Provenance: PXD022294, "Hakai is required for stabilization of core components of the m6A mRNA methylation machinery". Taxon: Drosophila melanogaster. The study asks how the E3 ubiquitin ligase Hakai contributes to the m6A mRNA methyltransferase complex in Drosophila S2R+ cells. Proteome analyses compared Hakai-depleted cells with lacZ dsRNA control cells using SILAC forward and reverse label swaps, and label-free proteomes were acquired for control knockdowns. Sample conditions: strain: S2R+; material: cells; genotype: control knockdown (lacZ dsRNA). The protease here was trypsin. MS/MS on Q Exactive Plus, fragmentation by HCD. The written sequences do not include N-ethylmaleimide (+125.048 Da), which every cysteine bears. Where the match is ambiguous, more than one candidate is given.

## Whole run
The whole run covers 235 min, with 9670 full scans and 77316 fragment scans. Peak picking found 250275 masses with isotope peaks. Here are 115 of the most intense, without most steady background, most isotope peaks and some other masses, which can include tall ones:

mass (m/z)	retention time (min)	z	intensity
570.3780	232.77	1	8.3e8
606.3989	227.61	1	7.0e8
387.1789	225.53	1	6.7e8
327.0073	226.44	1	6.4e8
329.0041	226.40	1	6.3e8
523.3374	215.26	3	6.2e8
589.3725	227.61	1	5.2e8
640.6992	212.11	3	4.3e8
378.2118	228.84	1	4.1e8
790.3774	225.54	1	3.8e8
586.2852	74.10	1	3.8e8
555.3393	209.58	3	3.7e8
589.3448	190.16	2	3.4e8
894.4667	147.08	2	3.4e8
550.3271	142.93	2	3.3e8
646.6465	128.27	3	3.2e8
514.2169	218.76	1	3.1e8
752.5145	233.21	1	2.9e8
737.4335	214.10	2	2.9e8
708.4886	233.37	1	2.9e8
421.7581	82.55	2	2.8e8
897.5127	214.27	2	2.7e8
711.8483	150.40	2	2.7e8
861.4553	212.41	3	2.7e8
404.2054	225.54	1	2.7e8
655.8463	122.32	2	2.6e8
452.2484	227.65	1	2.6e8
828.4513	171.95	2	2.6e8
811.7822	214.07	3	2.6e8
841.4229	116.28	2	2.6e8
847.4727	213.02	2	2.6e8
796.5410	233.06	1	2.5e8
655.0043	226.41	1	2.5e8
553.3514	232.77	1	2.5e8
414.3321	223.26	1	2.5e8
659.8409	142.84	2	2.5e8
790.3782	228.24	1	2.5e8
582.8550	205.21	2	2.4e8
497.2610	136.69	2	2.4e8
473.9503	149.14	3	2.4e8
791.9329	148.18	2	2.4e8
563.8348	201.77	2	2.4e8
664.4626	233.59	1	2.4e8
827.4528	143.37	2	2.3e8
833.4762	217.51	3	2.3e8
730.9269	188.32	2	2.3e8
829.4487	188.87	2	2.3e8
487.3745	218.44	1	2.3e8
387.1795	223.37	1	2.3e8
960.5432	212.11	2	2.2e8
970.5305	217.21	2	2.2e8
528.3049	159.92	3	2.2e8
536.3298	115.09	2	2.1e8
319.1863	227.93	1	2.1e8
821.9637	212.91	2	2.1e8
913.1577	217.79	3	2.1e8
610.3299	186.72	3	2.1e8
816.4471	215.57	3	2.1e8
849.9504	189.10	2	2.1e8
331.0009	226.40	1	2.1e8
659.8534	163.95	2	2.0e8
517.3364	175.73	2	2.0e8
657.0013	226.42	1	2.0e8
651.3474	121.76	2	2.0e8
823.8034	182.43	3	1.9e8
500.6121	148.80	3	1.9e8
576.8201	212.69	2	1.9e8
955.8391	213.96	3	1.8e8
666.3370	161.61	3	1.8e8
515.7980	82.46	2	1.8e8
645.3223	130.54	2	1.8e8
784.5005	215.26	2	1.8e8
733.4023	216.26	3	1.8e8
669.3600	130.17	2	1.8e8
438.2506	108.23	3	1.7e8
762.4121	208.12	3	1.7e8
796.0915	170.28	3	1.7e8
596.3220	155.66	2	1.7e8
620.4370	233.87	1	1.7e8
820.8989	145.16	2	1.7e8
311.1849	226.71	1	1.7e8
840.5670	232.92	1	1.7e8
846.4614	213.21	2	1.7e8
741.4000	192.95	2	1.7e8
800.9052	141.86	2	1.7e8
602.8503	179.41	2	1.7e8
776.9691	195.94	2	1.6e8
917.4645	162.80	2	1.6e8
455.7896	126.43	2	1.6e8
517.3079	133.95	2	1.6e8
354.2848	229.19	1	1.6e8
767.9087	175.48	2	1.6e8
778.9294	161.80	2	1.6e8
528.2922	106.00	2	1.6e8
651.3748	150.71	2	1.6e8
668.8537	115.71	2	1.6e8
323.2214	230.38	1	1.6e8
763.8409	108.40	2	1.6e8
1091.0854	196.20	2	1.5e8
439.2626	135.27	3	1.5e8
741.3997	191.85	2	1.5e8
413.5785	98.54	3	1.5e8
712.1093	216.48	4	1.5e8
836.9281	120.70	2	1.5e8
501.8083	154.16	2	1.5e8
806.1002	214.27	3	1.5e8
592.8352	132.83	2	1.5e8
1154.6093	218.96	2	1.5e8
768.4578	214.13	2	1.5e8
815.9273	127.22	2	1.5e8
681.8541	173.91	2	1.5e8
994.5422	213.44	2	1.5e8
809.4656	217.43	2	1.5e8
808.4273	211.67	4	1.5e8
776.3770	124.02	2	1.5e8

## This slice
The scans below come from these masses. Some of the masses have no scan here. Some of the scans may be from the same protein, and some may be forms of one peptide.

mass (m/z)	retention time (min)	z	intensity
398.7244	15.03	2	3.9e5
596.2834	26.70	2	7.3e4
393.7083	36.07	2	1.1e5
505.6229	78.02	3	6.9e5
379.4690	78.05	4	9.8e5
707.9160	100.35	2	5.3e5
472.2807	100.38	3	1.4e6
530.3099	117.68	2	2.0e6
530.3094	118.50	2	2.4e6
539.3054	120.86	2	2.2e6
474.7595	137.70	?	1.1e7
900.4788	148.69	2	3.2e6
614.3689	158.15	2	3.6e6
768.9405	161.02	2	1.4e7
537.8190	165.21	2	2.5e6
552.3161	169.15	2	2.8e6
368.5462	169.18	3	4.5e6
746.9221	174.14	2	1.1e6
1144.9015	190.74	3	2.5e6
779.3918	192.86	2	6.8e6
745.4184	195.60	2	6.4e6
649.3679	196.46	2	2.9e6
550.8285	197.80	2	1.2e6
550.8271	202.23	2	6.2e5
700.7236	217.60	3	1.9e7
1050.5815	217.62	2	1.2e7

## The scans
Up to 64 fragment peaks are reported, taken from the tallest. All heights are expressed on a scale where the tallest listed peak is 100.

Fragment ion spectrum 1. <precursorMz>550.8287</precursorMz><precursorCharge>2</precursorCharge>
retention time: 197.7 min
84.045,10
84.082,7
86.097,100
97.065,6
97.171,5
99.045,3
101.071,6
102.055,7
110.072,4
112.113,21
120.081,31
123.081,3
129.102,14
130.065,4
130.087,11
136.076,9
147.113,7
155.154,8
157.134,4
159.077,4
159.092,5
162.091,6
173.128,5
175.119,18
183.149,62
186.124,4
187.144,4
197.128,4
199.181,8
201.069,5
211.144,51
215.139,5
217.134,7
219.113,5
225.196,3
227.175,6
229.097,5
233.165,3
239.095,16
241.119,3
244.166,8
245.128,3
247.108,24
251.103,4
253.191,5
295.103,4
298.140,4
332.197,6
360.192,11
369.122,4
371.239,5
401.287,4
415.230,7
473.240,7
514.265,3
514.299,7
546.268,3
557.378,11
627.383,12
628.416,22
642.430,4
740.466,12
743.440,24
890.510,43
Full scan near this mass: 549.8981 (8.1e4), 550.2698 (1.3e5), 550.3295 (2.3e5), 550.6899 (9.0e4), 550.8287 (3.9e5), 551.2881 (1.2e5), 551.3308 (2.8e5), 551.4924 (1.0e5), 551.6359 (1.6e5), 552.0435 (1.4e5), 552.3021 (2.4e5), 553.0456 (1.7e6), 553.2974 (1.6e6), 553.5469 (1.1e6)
Hits: {"(+26.02)-LAFDAGVLIR": 0.80, "other": 0.20}
Labelled peaks: 86.10: imm. L/I | 112.11: a1 | 120.08: imm. F | 175.12: y1 | 183.15: a2 | 199.18: LI-CO internal | 211.14: b2 | 219.11: AF internal | 227.18: LI internal | 401.29: y3 | 473.24: b4 | 557.38: y5 | 628.42: y6 | 743.44: y7 | 890.51: y8

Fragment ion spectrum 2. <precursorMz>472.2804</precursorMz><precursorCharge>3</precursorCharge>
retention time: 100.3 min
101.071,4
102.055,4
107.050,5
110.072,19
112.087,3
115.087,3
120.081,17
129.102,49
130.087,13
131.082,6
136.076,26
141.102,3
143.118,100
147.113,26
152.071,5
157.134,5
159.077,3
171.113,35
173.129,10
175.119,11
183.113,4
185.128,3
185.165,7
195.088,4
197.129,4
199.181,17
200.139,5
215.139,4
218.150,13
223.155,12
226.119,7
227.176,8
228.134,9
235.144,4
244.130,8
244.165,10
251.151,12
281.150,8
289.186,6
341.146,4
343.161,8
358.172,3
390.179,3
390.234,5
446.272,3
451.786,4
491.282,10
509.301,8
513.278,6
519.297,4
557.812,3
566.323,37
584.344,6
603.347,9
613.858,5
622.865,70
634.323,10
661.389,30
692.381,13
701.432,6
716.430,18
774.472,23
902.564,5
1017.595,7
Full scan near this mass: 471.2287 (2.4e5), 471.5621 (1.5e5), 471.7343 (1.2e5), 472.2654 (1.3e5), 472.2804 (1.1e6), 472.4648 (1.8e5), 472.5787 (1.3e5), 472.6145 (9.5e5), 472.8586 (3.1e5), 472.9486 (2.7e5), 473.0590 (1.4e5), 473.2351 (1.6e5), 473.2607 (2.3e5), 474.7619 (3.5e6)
Hits: {"AVLNDKLGLTTAAK": 0.99}
Labelled peaks: 129.10: y1-H2O | 130.09: y1-NH3 | 143.12: a2 | 147.11: y1 | 171.11: b2 | 197.13: LT-H2O internal | 200.14: y2-H2O | 215.14: LT internal | 218.15: y2 | 228.13: LN internal | 244.13: DK internal | 289.19: y3 | 343.16: LND internal | 358.17: NDK internal | 390.23: y4 | 451.79: y9 2+ | 491.28: y5 | 509.30: y10 2+ | 557.81: y11-NH3 2+ | 566.32: y11 2+ | 613.86: y12-H2O 2+ | 622.87: y12 2+ | 661.39: y7 | 774.47: y8 | 902.56: y9 | 1017.60: y10

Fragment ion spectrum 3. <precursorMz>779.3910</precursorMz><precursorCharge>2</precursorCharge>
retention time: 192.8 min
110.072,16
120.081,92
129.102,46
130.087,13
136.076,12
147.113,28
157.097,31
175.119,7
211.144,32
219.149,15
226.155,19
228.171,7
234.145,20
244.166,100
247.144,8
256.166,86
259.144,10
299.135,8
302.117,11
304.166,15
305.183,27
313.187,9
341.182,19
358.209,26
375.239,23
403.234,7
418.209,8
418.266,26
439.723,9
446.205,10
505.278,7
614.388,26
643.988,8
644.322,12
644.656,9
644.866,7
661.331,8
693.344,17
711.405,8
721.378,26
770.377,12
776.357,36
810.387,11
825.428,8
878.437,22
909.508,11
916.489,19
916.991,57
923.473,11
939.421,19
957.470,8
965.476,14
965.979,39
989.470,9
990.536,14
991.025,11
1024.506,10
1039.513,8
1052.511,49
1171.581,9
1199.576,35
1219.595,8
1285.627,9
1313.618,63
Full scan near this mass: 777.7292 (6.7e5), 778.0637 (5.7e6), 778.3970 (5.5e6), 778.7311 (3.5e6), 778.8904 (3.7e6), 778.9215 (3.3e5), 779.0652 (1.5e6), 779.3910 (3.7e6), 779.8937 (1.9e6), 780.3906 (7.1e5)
Hits: {"DREFLDYLFNPK with an M+1 precursor": 0.99}
Labelled peaks: 120.08: imm. F | 129.10: y1-H2O | 130.09: y1-NH3 | 136.08: imm. Y | 147.11: y1 | 226.16: y2-H2O | 244.17: y2 | 341.18: y3-NH3 | 358.21: y3 | 439.72: y7-H2O 2+ | 505.28: y4 | 661.33: b5 | 721.38: y11 2+ | 770.38: precursor-NH3 2+ | 776.36: b6 | 878.44: y7-H2O | 939.42: b7 | 1024.51: a8 | 1052.51: b8 | 1171.58: a9 | 1199.58: b9 | 1285.63: a10 | 1313.62: b10

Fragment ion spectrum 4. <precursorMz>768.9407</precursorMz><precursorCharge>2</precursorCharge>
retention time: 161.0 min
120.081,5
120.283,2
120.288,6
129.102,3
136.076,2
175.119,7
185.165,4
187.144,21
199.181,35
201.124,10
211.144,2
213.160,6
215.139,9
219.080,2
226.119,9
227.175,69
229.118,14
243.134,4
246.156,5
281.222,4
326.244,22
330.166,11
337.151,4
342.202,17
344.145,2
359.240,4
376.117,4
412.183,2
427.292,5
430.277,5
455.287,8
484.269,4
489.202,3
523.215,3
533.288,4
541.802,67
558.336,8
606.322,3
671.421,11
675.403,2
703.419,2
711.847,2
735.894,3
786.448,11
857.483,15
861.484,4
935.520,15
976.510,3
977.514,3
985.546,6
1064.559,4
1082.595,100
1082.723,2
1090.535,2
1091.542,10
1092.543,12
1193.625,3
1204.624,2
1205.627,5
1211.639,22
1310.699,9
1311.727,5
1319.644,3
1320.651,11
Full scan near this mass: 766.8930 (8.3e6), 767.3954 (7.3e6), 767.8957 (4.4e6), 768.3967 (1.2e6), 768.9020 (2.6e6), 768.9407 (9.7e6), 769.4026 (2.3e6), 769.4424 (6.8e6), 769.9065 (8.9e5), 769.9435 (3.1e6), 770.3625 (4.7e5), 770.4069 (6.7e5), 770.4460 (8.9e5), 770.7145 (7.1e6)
Hits: {"ILVEPQADIQALAR": 0.99}
Labelled peaks: 175.12: y1 | 185.17: LV-CO internal | 199.18: a2 | 201.12: VE-CO internal | 213.16: LV internal | 226.12: PQ internal | 227.18: b2 | 229.12: VE internal | 246.16: y2 | 326.24: b3 | 342.20: LVE internal | 359.24: y3 | 412.18: PQAD internal | 427.29: a4 | 430.28: y4 | 455.29: b4 | 484.27: y9-H2O 2+ | 533.29: y10-NH3 2+ | 541.80: y10 2+ | 558.34: y5 | 606.32: y11 2+ | 671.42: y6 | 786.45: y7 | 857.48: y8 | 985.55: y9 | 1082.60: y10 | 1193.63: y11-H2O | 1211.64: y11 | 1310.70: y12

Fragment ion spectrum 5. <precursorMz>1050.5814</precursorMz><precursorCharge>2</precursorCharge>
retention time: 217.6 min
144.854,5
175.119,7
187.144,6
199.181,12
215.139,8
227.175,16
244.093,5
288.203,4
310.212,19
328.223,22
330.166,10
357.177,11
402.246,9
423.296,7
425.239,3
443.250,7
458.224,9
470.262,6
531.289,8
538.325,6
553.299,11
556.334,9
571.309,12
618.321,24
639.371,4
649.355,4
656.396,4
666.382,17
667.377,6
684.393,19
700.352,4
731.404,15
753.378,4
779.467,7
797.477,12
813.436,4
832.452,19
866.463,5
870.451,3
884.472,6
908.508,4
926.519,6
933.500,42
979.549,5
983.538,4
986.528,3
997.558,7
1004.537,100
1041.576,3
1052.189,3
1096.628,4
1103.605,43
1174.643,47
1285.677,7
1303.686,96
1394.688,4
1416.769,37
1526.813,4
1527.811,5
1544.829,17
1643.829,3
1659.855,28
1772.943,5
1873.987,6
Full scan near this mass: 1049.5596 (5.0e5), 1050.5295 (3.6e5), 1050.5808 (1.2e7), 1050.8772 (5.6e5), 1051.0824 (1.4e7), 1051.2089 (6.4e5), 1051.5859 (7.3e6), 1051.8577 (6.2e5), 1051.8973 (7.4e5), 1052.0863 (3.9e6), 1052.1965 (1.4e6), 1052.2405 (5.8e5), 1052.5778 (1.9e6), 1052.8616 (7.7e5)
Hits: {"ILTLDQIEAVATTLSENLR": 0.99}
Labelled peaks: 175.12: y1 | 187.14: LT-CO internal | 199.18: a2 | 215.14: LT internal | 227.18: b2 | 244.09: DQ internal | 288.20: y2 | 310.21: b3-H2O | 328.22: b3 | 330.17: TLD internal | 357.18: LDQ internal | 402.25: y3 | 423.30: b4-H2O | 443.25: LTLD internal | 458.22: TLDQ internal | 470.26: LDQI internal | 531.29: y4 | 538.33: b5-H2O | 556.33: b5 | 618.32: y5 | 656.40: a6 | 666.38: b6-H2O | 684.39: b6 | 731.40: y6 | 779.47: b7-H2O | 797.48: b7 | 832.45: y7 | 908.51: b8-H2O | 926.52: b8 | 933.50: y8 | 979.55: b9-H2O | 986.53: y9-H2O | 997.56: b9 | 1004.54: y9 | 1041.58: precursor-H2O 2+ | 1096.63: b10 | 1103.61: y10 | 1174.64: y11 | 1285.68: y12-H2O | 1303.69: y12 | 1416.77: y13 | 1526.81: y14-H2O | 1527.81: y14-NH3 | 1544.83: y14 | 1659.86: y15 | 1772.94: y16 | 1873.99: y17

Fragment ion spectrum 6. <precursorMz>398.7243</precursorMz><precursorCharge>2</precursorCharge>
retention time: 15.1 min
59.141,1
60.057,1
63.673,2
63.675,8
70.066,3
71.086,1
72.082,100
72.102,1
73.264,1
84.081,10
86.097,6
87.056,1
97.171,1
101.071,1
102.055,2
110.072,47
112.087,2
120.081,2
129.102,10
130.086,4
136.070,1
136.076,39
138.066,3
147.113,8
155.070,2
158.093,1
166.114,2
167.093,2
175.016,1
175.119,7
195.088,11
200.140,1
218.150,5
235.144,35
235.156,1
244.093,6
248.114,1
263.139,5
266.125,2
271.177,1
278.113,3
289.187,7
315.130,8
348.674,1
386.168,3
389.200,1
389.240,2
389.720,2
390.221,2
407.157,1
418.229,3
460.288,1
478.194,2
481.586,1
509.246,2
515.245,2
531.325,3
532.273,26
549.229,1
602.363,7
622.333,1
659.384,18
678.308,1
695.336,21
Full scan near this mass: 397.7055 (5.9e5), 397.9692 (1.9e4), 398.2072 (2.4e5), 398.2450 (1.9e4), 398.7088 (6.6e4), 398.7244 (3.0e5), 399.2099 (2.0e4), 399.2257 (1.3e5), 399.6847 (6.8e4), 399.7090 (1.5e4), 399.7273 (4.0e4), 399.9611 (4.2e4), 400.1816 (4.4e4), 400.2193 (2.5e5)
Hits: {"HGAATALR": 0.99}
Labelled peaks: 86.10: imm. L/I | 110.07: imm. H | 112.09: imm. R-NH3 | 158.09: y1-NH3 | 167.09: a2 | 175.12: y1 | 195.09: b2 | 248.11: b3-H2O | 266.13: b3 | 271.18: y2-NH3 | 389.72: precursor-H2O 2+ | 390.22: precursor-H2O 2+ iso1 | 460.29: y4 | 509.25: b6 | 531.33: y5 | 602.36: y6 | 622.33: b7 | 659.38: y7
Probable co-eluting peptide: VYNEAAK/2 at m/z 397.71, with 147.11: y1 | 218.15: y2 | 263.14: b2 | 289.19: y3 | 418.23: y4 | 532.27: y5 | 695.34: y6

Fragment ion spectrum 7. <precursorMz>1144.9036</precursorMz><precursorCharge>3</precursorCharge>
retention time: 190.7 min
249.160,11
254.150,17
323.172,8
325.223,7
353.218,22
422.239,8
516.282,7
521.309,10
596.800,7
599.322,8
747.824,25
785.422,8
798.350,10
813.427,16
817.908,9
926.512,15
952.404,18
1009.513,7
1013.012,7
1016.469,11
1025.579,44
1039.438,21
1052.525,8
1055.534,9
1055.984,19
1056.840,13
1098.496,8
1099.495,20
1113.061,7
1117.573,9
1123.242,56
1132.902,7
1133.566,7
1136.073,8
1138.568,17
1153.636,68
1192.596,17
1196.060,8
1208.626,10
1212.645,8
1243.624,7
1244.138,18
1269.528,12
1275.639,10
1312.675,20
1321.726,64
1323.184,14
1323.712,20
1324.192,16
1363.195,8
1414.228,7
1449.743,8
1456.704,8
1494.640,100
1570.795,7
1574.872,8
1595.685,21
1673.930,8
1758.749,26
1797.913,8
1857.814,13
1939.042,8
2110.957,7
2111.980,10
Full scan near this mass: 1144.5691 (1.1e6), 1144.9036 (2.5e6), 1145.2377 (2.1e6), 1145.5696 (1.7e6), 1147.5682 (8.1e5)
Hits: {"ALGALSHYLVQPAPGVVYTPQTESPTDCYTK with an M+1 precursor": 0.90}
Labelled peaks: 254.15: PGV internal | 323.17: PAPG internal | 353.22: PGVV internal | 422.24: PAPGV internal | 516.28: PGVVY internal | 521.31: PAPGVV internal | 747.82: y12 2+ | 798.35: y13 2+ | 813.43: b8 | 926.51: b9 | 952.40: y7 | 1025.58: b10 | 1039.44: y8 | 1055.98: y18 2+ | 1138.57: precursor-H2O 3+ | 1153.64: b11 | 1269.53: y10 | 1321.73: b13 | 1494.64: y12 | 1574.87: b16 | 1595.69: y13 | 1673.93: b17 | 1758.75: y14 | 1857.81: y15 | 2110.96: y18

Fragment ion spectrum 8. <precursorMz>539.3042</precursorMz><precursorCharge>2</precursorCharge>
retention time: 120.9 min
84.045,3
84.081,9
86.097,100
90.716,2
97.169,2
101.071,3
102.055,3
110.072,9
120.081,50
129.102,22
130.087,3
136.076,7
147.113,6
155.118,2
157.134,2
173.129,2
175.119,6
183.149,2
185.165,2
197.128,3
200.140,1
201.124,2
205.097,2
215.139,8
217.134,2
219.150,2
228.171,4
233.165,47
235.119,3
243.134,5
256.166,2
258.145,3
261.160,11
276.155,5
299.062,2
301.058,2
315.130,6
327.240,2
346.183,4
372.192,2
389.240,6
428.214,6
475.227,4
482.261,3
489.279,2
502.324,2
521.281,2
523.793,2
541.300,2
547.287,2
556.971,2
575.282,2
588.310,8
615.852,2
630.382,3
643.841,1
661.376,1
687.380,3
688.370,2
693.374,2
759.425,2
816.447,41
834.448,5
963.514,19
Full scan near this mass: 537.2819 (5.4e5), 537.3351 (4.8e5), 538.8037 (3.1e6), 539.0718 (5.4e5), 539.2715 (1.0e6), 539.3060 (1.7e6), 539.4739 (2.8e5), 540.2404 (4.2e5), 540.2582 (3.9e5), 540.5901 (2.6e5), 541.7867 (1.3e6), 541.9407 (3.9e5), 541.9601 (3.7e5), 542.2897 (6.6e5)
Hits: {"IFGEQIIEK with an M+1 precursor": 0.99}
Labelled peaks: 84.05: imm. E-H2O | 84.08: imm. K-NH3 | 86.10: imm. L/I | 101.07: imm. Q | 102.06: imm. E | 120.08: imm. F | 129.10: y1-H2O | 130.09: y1-NH3 | 147.11: y1 | 205.10: FG internal | 215.14: IE-CO internal | 233.17: a2 | 243.13: IE internal | 258.15: y2-H2O | 261.16: b2 | 276.16: y2 | 315.13: GEQ internal | 389.24: y3 | 428.21: GEQI internal | 482.26: y8 2+ | 502.32: y4 | 547.29: a5 | 575.28: b5 | 630.38: y5 | 688.37: b6 | 759.43: y6 | 816.45: y7 | 963.51: y8

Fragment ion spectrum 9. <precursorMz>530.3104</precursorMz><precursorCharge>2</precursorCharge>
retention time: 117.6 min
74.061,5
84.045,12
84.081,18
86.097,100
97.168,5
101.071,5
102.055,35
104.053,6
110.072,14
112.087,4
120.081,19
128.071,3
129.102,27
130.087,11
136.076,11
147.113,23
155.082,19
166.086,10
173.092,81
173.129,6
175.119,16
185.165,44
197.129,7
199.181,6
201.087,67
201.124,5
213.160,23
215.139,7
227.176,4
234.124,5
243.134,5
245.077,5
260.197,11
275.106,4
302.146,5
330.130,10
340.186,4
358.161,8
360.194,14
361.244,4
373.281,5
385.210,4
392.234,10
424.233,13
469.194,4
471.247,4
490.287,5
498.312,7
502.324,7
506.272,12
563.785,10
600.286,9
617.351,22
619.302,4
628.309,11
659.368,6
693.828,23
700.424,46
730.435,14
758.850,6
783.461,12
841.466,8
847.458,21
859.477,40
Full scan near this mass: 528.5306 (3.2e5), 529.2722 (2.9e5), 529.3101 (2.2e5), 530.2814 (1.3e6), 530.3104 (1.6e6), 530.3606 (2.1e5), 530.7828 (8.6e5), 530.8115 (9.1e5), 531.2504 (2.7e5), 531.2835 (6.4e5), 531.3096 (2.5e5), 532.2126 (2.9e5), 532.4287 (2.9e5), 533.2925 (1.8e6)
Hits: {"LVM(+15.99)PLETLK": 0.99}
Labelled peaks: 74.06: imm. T | 84.05: imm. E-H2O | 84.08: imm. K-NH3 | 86.10: imm. L/I | 102.06: imm. E | 104.05: imm. M | 129.10: y1-H2O | 130.09: y1-NH3 | 147.11: y1 | 185.17: a2 | 213.16: b2 | 260.20: y2 | 340.19: PLE internal | 360.19: b3 | 361.24: y3 | 392.23: y7-CH4SO 2+ | 424.23: y7 2+ | 490.29: y4 | 498.31: precursor-CH4SO 2+ | 700.42: y6 | 783.46: y7-CH4SO | 847.46: y7
Probable co-eluting peptide: AEEIDELIK/2 at m/z 530.28, with 201.09: b2 | 330.13: b3 | 373.28: y3 | 502.32: y4 | 617.35: y5 | 730.44: y6 | 859.48: y7

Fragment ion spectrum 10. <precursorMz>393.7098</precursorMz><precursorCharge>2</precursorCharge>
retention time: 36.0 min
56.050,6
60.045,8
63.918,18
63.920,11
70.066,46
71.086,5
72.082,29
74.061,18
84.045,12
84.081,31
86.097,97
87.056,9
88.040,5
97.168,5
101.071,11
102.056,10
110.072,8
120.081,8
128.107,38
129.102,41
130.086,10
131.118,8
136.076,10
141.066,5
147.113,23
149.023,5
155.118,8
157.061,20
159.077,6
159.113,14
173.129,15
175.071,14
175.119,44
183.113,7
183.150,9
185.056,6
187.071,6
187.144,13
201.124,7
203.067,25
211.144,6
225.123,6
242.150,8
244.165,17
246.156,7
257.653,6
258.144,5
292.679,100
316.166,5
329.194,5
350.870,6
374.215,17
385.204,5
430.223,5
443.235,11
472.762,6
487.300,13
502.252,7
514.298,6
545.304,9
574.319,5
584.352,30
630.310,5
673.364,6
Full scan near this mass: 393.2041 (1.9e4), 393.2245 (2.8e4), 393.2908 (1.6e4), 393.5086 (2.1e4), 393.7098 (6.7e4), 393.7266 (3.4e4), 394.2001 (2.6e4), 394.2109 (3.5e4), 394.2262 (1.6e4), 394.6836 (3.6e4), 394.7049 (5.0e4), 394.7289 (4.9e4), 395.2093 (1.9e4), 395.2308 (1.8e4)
Hits: {"SDPLQAR": 0.99}
Labelled peaks: 60.05: a1 | 70.07: imm. P | 84.05: imm. Q-NH3 | 86.10: imm. L/I | 88.04: imm. D | 101.07: imm. Q | 175.07: a2 | 175.12: y1 | 183.15: PL-CO internal | 185.06: b2-H2O | 203.07: b2 | 211.14: PL internal | 242.15: LQ internal | 246.16: y2 | 292.68: y5 2+ | 374.22: y3 | 487.30: y4 | 584.35: y5

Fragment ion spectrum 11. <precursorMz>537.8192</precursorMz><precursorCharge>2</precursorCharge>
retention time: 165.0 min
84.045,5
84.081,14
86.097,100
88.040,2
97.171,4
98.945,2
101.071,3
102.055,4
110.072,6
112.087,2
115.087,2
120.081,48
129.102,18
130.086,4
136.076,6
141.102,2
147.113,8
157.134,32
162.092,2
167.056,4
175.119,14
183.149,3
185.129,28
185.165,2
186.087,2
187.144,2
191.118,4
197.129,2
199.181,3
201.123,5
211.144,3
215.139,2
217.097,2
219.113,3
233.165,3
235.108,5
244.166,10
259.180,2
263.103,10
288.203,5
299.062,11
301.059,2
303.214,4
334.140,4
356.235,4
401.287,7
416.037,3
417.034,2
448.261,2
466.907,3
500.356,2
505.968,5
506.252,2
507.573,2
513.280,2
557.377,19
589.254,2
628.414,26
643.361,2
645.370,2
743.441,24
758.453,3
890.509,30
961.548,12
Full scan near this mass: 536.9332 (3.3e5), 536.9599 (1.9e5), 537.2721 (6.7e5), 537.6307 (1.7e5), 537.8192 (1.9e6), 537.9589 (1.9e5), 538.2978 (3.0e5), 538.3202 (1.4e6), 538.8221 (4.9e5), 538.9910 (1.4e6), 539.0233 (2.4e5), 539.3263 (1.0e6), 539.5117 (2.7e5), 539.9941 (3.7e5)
Hits: {"LAFDAGVLIR": 0.99}
Labelled peaks: 86.10: imm. L/I | 88.04: imm. D | 112.09: imm. R-NH3 | 120.08: imm. F | 157.13: a2 | 175.12: y1 | 185.13: b2 | 191.12: AF-CO internal | 219.11: AF internal | 235.11: FD-CO internal | 263.10: FD internal | 288.20: y2 | 334.14: AFD internal | 401.29: y3 | 500.36: y4 | 557.38: y5 | 628.41: y6 | 743.44: y7 | 890.51: y8 | 961.55: y9

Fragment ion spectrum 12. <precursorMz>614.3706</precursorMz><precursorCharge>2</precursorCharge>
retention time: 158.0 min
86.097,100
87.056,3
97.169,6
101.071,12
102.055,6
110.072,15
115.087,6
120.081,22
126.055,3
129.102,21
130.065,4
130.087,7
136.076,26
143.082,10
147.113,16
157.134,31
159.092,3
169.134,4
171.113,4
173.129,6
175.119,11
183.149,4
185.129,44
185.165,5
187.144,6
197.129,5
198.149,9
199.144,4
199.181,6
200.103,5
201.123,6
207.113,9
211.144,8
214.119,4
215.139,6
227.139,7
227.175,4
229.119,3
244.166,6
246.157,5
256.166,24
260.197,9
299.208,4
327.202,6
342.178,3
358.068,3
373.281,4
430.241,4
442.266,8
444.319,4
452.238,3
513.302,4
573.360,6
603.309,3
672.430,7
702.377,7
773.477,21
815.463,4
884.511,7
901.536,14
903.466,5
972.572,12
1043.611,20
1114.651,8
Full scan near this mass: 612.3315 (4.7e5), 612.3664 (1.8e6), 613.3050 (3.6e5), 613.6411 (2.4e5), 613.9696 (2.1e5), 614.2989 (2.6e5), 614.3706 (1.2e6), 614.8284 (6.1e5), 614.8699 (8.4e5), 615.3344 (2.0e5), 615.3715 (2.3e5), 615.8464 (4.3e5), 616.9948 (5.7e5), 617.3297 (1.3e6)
Hits: {"IAAAQTVEAILK": 0.99}
Labelled peaks: 86.10: imm. L/I | 101.07: imm. Q | 102.06: imm. E | 115.09: AA-CO internal | 129.10: y1-H2O | 130.09: y1-NH3 | 143.08: AA internal | 147.11: y1 | 157.13: a2 | 173.13: TV-CO internal | 185.13: b2 | 199.18: IL-CO internal | 200.10: AQ internal | 201.12: TV internal | 214.12: AAA internal | 227.18: IL internal | 229.12: VE internal | 256.17: b3 | 260.20: y2 | 299.21: a4 | 327.20: b4 | 342.18: AAAQ internal | 373.28: y3 | 442.27: y8-H2O 2+ | 444.32: y4 | 513.30: y10-H2O 2+ | 573.36: y5 | 672.43: y6 | 773.48: y7 | 884.51: y8-NH3 | 901.54: y8 | 972.57: y9 | 1043.61: y10 | 1114.65: y11

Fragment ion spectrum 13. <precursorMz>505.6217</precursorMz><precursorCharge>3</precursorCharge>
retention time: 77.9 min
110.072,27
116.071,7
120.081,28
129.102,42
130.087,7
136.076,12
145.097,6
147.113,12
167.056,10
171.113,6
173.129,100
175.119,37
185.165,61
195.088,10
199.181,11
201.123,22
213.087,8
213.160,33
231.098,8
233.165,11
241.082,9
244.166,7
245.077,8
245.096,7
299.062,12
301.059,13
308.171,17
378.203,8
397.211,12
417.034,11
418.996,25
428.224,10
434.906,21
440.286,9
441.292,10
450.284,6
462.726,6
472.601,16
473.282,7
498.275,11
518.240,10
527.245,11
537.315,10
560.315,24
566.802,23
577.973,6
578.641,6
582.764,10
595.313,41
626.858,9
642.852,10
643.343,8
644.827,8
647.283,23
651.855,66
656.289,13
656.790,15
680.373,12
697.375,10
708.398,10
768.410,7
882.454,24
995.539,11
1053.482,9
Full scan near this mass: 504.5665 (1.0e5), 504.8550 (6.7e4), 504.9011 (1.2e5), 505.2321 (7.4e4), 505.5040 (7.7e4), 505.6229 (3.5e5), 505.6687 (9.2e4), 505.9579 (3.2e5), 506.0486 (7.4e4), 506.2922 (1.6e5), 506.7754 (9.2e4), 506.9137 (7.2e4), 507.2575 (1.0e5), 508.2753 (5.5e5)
Hits: {"VLLGHLNAHSAVQR": 0.99}
Labelled peaks: 110.07: imm. H | 175.12: y1 | 185.17: a2 | 213.16: b2 | 308.17: LGH internal | 397.21: y11 3+ | 434.91: y12 3+ | 472.60: y13 3+ | 473.28: y4 | 498.28: y9 2+ | 560.32: y5 | 566.80: y10 2+ | 595.31: y11 2+ | 642.85: y12-H2O 2+ | 643.34: y12-NH3 2+ | 651.86: y12 2+ | 697.38: y6 | 708.40: y13 2+ | 768.41: y7 | 882.45: y8 | 995.54: y9

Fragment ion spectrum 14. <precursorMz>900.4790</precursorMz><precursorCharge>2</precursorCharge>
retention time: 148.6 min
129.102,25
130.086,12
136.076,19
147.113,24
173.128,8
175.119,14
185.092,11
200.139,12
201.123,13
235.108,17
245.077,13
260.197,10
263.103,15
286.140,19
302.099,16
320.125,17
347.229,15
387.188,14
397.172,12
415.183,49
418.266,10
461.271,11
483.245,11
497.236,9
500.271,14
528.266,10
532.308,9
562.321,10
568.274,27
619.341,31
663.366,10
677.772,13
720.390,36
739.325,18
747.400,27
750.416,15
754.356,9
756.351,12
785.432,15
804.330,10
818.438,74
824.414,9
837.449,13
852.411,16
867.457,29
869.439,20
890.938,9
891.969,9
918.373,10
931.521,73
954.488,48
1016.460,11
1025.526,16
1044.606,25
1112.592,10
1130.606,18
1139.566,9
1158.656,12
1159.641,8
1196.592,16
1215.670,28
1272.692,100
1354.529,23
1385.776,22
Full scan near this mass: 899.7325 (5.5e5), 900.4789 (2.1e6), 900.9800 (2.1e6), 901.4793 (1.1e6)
Hits: {"IGDELGGNILAQSNASLK": 0.99}
Labelled peaks: 129.10: y1-H2O | 130.09: y1-NH3 | 147.11: y1 | 173.13: SL-CO internal | 201.12: SL internal | 245.08: DE internal | 260.20: y2 | 286.14: b3 | 302.10: GDE internal | 347.23: y3 | 387.19: a4 | 397.17: b4-H2O | 415.18: b4 | 418.27: y4 | 500.27: a5 | 528.27: b5 | 532.31: y5 | 619.34: y6 | 739.33: b8-NH3 | 747.40: y7 | 756.35: b8 | 818.44: y8 | 852.41: b9-NH3 | 869.44: b9 | 891.97: precursor-NH3 2+ | 931.52: y9 | 1044.61: y10 | 1158.66: y11 | 1215.67: y12 | 1272.69: y13 | 1385.78: y14

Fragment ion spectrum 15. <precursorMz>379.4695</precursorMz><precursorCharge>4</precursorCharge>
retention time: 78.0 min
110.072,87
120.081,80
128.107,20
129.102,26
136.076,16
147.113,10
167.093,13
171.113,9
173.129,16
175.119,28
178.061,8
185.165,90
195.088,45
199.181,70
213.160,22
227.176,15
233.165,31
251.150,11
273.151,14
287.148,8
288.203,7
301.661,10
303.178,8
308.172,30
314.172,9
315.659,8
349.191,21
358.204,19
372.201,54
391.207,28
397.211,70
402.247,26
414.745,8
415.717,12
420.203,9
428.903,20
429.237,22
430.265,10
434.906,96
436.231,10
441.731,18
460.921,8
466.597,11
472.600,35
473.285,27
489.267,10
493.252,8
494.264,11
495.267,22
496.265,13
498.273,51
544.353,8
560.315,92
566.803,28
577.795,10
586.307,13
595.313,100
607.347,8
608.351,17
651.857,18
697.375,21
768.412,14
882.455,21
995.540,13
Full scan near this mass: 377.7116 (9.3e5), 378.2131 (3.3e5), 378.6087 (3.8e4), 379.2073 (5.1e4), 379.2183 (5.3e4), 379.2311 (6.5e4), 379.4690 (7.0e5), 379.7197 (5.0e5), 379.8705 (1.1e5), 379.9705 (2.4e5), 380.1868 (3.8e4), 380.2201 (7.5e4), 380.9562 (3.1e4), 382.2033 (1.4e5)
Same neutral mass as scan 13, in a different charge state and at about the same time. Recurring here: that scan's y9, y9 2+, y10 2+, y11 2+, y11 3+, y12 2+, y12 3+ and y13 3+.
Hits: {"VLLGHLNAHSAVQR": 0.99}
Labelled peaks: 110.07: imm. H | 167.09: GH-CO internal | 171.11: LG internal | 175.12: y1 | 185.17: a2 | 195.09: GH internal | 199.18: LL-CO internal | 213.16: b2 | 227.18: LL internal | 251.15: HL internal | 303.18: y2 | 308.17: LGH internal | 349.19: y6 2+ | 397.21: y11 3+ | 402.25: y3 | 434.91: y12 3+ | 436.23: HLNA internal | 441.73: y8 2+ | 472.60: y13 3+ | 473.29: y4 | 489.27: y9-H2O 2+ | 498.27: y9 2+ | 560.32: y5 | 566.80: y10 2+ | 586.31: y11-H2O 2+ | 595.31: y11 2+ | 651.86: y12 2+ | 697.38: y6 | 768.41: y7 | 882.46: y8 | 995.54: y9

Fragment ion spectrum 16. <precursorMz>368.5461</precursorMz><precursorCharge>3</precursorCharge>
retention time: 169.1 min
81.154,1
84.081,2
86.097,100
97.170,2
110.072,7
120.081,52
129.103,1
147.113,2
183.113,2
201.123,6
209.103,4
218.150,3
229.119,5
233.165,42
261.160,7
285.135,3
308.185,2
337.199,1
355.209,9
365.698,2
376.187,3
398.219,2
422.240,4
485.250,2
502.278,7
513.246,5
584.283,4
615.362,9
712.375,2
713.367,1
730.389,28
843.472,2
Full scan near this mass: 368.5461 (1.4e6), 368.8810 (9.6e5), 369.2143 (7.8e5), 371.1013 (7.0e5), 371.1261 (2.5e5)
Hits: {"LFIDLFHAK": 0.99}
Labelled peaks: 84.08: imm. K-NH3 | 86.10: imm. L/I | 110.07: imm. H | 120.08: imm. F | 129.10: y1-H2O | 147.11: y1 | 201.12: y2-NH3 | 209.10: HA internal | 218.15: y2 | 229.12: ID internal | 233.17: a2 | 261.16: b2 | 285.14: FH internal | 308.19: y5 2+ | 337.20: y3-H2O | 355.21: y3 | 365.70: y6 2+ | 376.19: FID internal | 398.22: LFH internal | 422.24: y7 2+ | 485.25: y4-NH3 | 502.28: y4 | 513.25: DLFH internal | 615.36: y5 | 712.38: y6-H2O | 713.37: y6-NH3 | 730.39: y6 | 843.47: y7

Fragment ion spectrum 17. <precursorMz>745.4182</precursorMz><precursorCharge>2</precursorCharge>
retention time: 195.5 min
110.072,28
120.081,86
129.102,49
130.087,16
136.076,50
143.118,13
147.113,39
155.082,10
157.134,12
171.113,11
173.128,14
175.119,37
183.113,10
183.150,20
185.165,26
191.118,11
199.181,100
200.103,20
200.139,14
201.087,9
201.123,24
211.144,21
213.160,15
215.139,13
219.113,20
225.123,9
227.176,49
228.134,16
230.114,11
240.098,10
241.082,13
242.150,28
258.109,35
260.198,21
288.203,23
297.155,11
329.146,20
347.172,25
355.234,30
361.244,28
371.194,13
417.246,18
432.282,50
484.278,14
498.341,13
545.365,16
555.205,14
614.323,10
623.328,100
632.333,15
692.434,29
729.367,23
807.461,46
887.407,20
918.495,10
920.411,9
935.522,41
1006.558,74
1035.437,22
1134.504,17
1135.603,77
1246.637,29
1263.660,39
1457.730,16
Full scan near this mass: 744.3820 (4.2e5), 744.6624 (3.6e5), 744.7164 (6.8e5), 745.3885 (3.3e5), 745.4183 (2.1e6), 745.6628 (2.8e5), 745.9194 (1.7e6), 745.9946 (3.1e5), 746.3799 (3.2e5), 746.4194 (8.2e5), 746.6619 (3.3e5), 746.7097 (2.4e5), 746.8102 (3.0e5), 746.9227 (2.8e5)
Hits: {"LLQEAQDFIATLK": 0.99}
Labelled peaks: 120.08: imm. F | 129.10: y1-H2O | 130.09: y1-NH3 | 147.11: y1 | 199.18: a2 | 200.10: AQ internal | 201.09: EA internal | 215.14: TL internal | 227.18: b2 | 230.11: QE-CO internal | 240.10: QE-H2O internal | 242.15: LQ internal | 258.11: QE internal | 260.20: y2 | 329.15: QEA internal | 355.23: b3 | 361.24: y3 | 371.19: LQE internal | 432.28: y4 | 484.28: b4 | 545.37: y5 | 623.33: y11-H2O 2+ | 632.33: y11 2+ | 692.43: y6 | 807.46: y7 | 918.50: y8-NH3 | 935.52: y8 | 1006.56: y9 | 1135.60: y10 | 1246.64: y11-NH3 | 1263.66: y11

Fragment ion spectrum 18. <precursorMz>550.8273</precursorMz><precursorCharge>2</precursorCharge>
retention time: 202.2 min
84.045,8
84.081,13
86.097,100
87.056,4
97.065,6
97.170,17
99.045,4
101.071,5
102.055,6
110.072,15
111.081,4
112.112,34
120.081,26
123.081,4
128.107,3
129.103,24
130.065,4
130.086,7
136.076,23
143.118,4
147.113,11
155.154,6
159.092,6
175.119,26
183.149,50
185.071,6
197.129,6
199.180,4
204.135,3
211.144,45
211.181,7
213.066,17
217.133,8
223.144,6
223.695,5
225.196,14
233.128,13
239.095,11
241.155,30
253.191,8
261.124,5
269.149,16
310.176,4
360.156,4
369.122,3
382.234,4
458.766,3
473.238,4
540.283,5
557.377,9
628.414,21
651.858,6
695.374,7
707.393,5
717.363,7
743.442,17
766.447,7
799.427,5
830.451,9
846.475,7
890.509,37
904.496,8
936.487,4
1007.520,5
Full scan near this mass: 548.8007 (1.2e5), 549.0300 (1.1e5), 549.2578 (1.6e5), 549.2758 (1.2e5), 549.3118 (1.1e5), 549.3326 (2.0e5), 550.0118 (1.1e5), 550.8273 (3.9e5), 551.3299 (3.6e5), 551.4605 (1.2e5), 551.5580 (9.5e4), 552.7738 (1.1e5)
Relative to scan 11, this peptide measures about 26.02 Da heavier. Shared peaks include scan 11's y1, y5, y6, y7 and y8. Moved by the same mass: that scan's b2 to 211.14.
Hits: {"(+26.02)-LAFDAGVLIR": 0.80, "other": 0.20}
Labelled peaks: 86.10: imm. L/I | 112.11: a1 | 120.08: imm. F | 175.12: y1 | 183.15: a2 | 211.14: b2 | 473.24: b4 | 557.38: y5 | 628.41: y6 | 743.44: y7 | 890.51: y8

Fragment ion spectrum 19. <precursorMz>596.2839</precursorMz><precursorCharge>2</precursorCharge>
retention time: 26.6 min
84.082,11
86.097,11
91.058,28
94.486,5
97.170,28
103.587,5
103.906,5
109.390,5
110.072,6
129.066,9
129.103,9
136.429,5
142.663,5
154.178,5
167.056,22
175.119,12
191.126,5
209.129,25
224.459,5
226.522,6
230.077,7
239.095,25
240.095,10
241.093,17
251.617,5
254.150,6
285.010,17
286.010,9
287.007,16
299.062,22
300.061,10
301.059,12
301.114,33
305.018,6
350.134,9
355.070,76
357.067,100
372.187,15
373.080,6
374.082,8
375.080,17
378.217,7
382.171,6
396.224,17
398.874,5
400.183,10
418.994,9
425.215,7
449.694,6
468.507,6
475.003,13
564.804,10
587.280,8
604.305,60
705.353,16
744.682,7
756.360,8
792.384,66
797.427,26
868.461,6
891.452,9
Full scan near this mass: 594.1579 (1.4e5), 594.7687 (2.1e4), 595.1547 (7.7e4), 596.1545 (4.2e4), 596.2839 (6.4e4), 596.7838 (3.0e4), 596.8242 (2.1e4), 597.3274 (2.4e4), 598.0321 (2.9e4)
Hits: {"AGGDVSTPGSTSR": 0.99}
Labelled peaks: 129.07: b2 | 175.12: y1 | 230.08: GGD internal | 301.11: b4 | 372.19: a5 | 382.17: b5-H2O | 400.18: b5 | 587.28: precursor-H2O 2+ | 604.31: y6 | 705.35: y7 | 792.38: y8 | 891.45: y9

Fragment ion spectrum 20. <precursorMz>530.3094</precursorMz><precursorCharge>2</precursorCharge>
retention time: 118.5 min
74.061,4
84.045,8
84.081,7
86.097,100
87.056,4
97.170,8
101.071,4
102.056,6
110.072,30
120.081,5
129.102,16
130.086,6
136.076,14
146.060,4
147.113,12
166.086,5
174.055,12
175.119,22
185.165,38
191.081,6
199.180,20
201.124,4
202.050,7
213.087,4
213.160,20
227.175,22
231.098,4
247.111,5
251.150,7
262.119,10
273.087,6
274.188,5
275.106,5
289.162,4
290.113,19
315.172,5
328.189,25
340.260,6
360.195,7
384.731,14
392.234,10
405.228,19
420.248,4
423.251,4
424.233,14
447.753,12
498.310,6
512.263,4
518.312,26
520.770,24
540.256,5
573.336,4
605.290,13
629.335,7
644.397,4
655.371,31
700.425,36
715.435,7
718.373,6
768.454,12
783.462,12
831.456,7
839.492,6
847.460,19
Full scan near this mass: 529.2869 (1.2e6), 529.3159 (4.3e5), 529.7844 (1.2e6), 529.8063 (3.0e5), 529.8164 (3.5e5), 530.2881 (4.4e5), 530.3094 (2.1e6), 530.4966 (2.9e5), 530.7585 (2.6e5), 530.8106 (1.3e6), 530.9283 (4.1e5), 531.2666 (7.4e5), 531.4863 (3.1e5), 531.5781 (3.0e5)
The same precursor as scan 9. Shared peaks include that scan's b2, b3, y1, y6, y7 and y7 2+.
Hits: {"LVM(+15.99)PLETLK": 0.90}
Labelled peaks: 74.06: imm. T | 84.05: imm. E-H2O | 84.08: imm. K-NH3 | 86.10: imm. L/I | 102.06: imm. E | 129.10: y1-H2O | 130.09: y1-NH3 | 147.11: y1 | 185.17: a2 | 213.16: b2 | 360.20: b3 | 392.23: y7-CH4SO 2+ | 424.23: y7 2+ | 498.31: precursor-CH4SO 2+ | 700.43: y6 | 783.46: y7-CH4SO | 847.46: y7

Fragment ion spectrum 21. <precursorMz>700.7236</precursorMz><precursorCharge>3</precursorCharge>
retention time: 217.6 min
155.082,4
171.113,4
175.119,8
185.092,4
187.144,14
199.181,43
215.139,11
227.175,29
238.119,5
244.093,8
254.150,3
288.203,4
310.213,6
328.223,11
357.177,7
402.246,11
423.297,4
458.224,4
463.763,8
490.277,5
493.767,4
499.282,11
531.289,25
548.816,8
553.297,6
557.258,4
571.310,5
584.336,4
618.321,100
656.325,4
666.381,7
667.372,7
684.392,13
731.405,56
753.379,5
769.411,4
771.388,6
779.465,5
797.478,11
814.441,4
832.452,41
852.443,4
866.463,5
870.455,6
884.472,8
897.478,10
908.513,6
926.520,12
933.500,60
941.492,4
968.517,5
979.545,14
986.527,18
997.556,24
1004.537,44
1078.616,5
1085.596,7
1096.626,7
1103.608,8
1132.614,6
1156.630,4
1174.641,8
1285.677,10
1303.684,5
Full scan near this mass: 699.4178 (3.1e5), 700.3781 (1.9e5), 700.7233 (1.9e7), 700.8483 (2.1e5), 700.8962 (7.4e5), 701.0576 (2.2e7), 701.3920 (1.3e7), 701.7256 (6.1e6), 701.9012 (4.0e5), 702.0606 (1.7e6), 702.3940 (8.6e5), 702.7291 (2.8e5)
The same neutral mass as scan 5, at another charge and at about the same time. Recurring here: that scan's y5, y6, y7, y8, y9, y10, y11 and y12.
Hits: {"ILTLDQIEAVATTLSENLR": 0.99}
Labelled peaks: 171.11: AV internal | 175.12: y1 | 187.14: LT-CO internal | 199.18: a2 | 215.14: LT internal | 227.18: b2 | 244.09: DQ internal | 288.20: y2 | 310.21: b3-H2O | 328.22: b3 | 357.18: LDQ internal | 402.25: y3 | 423.30: b4-H2O | 458.22: TLDQ internal | 493.77: y9-H2O 2+ | 531.29: y4 | 618.32: y5 | 666.38: b6-H2O | 667.37: b6-NH3 | 684.39: b6 | 731.41: y6 | 779.47: b7-H2O | 797.48: b7 | 814.44: y7-H2O | 832.45: y7 | 908.51: b8-H2O | 926.52: b8 | 933.50: y8 | 979.55: b9-H2O | 986.53: y9-H2O | 997.56: b9 | 1004.54: y9 | 1078.62: b10-H2O | 1085.60: y10-H2O | 1096.63: b10 | 1103.61: y10 | 1156.63: y11-H2O | 1174.64: y11 | 1285.68: y12-H2O | 1303.68: y12

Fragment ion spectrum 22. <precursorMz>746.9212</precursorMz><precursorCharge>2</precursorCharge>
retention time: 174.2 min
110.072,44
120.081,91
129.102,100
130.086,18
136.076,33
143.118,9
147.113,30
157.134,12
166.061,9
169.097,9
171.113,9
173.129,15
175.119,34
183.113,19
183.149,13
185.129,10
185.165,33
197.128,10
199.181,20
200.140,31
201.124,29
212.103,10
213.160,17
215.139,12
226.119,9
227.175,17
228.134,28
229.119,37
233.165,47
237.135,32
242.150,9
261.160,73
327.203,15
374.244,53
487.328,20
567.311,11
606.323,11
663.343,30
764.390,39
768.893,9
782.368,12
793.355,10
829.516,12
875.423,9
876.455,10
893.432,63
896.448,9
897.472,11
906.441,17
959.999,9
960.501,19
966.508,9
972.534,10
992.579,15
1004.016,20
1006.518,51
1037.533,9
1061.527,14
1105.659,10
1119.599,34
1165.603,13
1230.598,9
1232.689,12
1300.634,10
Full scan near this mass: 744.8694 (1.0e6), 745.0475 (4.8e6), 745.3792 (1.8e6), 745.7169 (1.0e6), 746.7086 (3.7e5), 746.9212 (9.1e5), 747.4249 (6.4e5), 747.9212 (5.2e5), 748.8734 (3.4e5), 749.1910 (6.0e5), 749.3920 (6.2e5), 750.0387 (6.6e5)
Hits: {"LFILLETGSTAATR": 0.99}
Labelled peaks: 120.08: imm. F | 175.12: y1 | 233.17: a2 | 261.16: b2 | 374.24: b3 | 487.33: b4 | 606.32: y6 | 663.34: y7 | 764.39: y8 | 875.42: y9-H2O | 893.43: y9 | 1006.52: y10 | 1119.60: y11 | 1232.69: y12

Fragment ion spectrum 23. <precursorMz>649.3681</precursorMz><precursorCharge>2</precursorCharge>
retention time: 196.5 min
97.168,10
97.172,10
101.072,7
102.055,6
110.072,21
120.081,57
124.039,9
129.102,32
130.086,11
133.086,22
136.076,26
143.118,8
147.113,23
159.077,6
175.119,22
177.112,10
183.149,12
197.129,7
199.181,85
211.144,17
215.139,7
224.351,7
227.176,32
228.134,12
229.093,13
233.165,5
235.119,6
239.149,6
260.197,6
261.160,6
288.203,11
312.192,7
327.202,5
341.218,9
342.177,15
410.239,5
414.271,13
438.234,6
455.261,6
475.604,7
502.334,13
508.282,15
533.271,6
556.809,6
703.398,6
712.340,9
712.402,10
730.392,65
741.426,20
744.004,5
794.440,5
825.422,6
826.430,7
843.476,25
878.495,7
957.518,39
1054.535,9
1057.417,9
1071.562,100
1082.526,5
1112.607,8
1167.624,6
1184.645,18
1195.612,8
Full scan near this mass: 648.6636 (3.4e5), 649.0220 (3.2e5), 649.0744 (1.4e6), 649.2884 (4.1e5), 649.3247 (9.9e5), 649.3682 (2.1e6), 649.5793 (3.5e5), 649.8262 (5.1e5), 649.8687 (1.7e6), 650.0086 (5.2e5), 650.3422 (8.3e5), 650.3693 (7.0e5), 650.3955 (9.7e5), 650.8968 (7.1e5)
Hits: {"ILNNLCTLLR": 0.99}
Labelled peaks: 175.12: y1 | 197.13: TL-H2O internal | 199.18: a2 | 215.14: TL internal | 227.18: b2 | 228.13: LN internal | 229.09: NN internal | 288.20: y2 | 341.22: b3 | 342.18: LNN internal | 438.23: b4-NH3 | 455.26: b4 | 502.33: y4 | 730.39: y5 | 843.48: y6 | 957.52: y7 | 1054.54: y8-NH3 | 1071.56: y8 | 1167.62: y9-NH3 | 1184.65: y9

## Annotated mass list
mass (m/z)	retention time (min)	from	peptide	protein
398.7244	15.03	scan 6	HGAATALR	Hel89B
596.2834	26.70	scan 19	AGGDVSTPGSTSR	Hel89B
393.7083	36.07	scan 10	SDPLQAR	Hel89B
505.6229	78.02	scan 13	VLLGHLNAHSAVQR	Hel89B
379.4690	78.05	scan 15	VLLGHLNAHSAVQR	Hel89B
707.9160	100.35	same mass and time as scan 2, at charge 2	AVLNDKLGLTTAAK	Hel89B
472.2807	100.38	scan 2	AVLNDKLGLTTAAK	Hel89B
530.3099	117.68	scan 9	LVM(+15.99)PLETLK	Hel89B
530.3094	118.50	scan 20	LVM(+15.99)PLETLK	Hel89B
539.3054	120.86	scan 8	IFGEQIIEK with an M+1 precursor	Hel89B
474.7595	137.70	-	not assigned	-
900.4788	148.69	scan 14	IGDELGGNILAQSNASLK	Hel89B
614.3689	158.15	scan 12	IAAAQTVEAILK	Hel89B
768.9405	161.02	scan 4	ILVEPQADIQALAR	Hel89B
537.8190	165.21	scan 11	LAFDAGVLIR	Hel89B
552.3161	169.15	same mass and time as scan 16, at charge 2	LFIDLFHAK	Hel89B
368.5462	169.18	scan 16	LFIDLFHAK	Hel89B
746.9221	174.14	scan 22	LFILLETGSTAATR	Hel89B
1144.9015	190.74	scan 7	ALGALSHYLVQPAPGVVYTPQTESPTDCYTK with an M+1 precursor	Hel89B
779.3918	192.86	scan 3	DREFLDYLFNPK with an M+1 precursor	Hel89B
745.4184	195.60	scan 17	LLQEAQDFIATLK	Hel89B
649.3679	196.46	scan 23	ILNNLCTLLR	Hel89B
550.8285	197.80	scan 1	(+26.02)-LAFDAGVLIR (uncertain)	Hel89B, if the peptide is right
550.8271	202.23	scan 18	(+26.02)-LAFDAGVLIR (uncertain)	Hel89B, if the peptide is right
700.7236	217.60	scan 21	ILTLDQIEAVATTLSENLR	Hel89B
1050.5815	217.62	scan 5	ILTLDQIEAVATTLSENLR	Hel89B

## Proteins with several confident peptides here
- Scans 2, 3, 4, 5, 6, 7, 8, 9, 10, 11, 12, 13, 14, 15, 16, 17, 19, 20, 21, 22 and 23: 18 peptides of 89B helicase (Hel89B, Q71V44). These scans cover residues 8-21, 59-70, 171-184, 333-341, 346-353, 639-652, 688-710, 716-733, 761-805, 853-865, 879-897, 999-1008, 1017-1025, 1124-1132, 1315-1321 and 1325-1336 of its 1924 residues. Scans 1 and 18 may belong here too.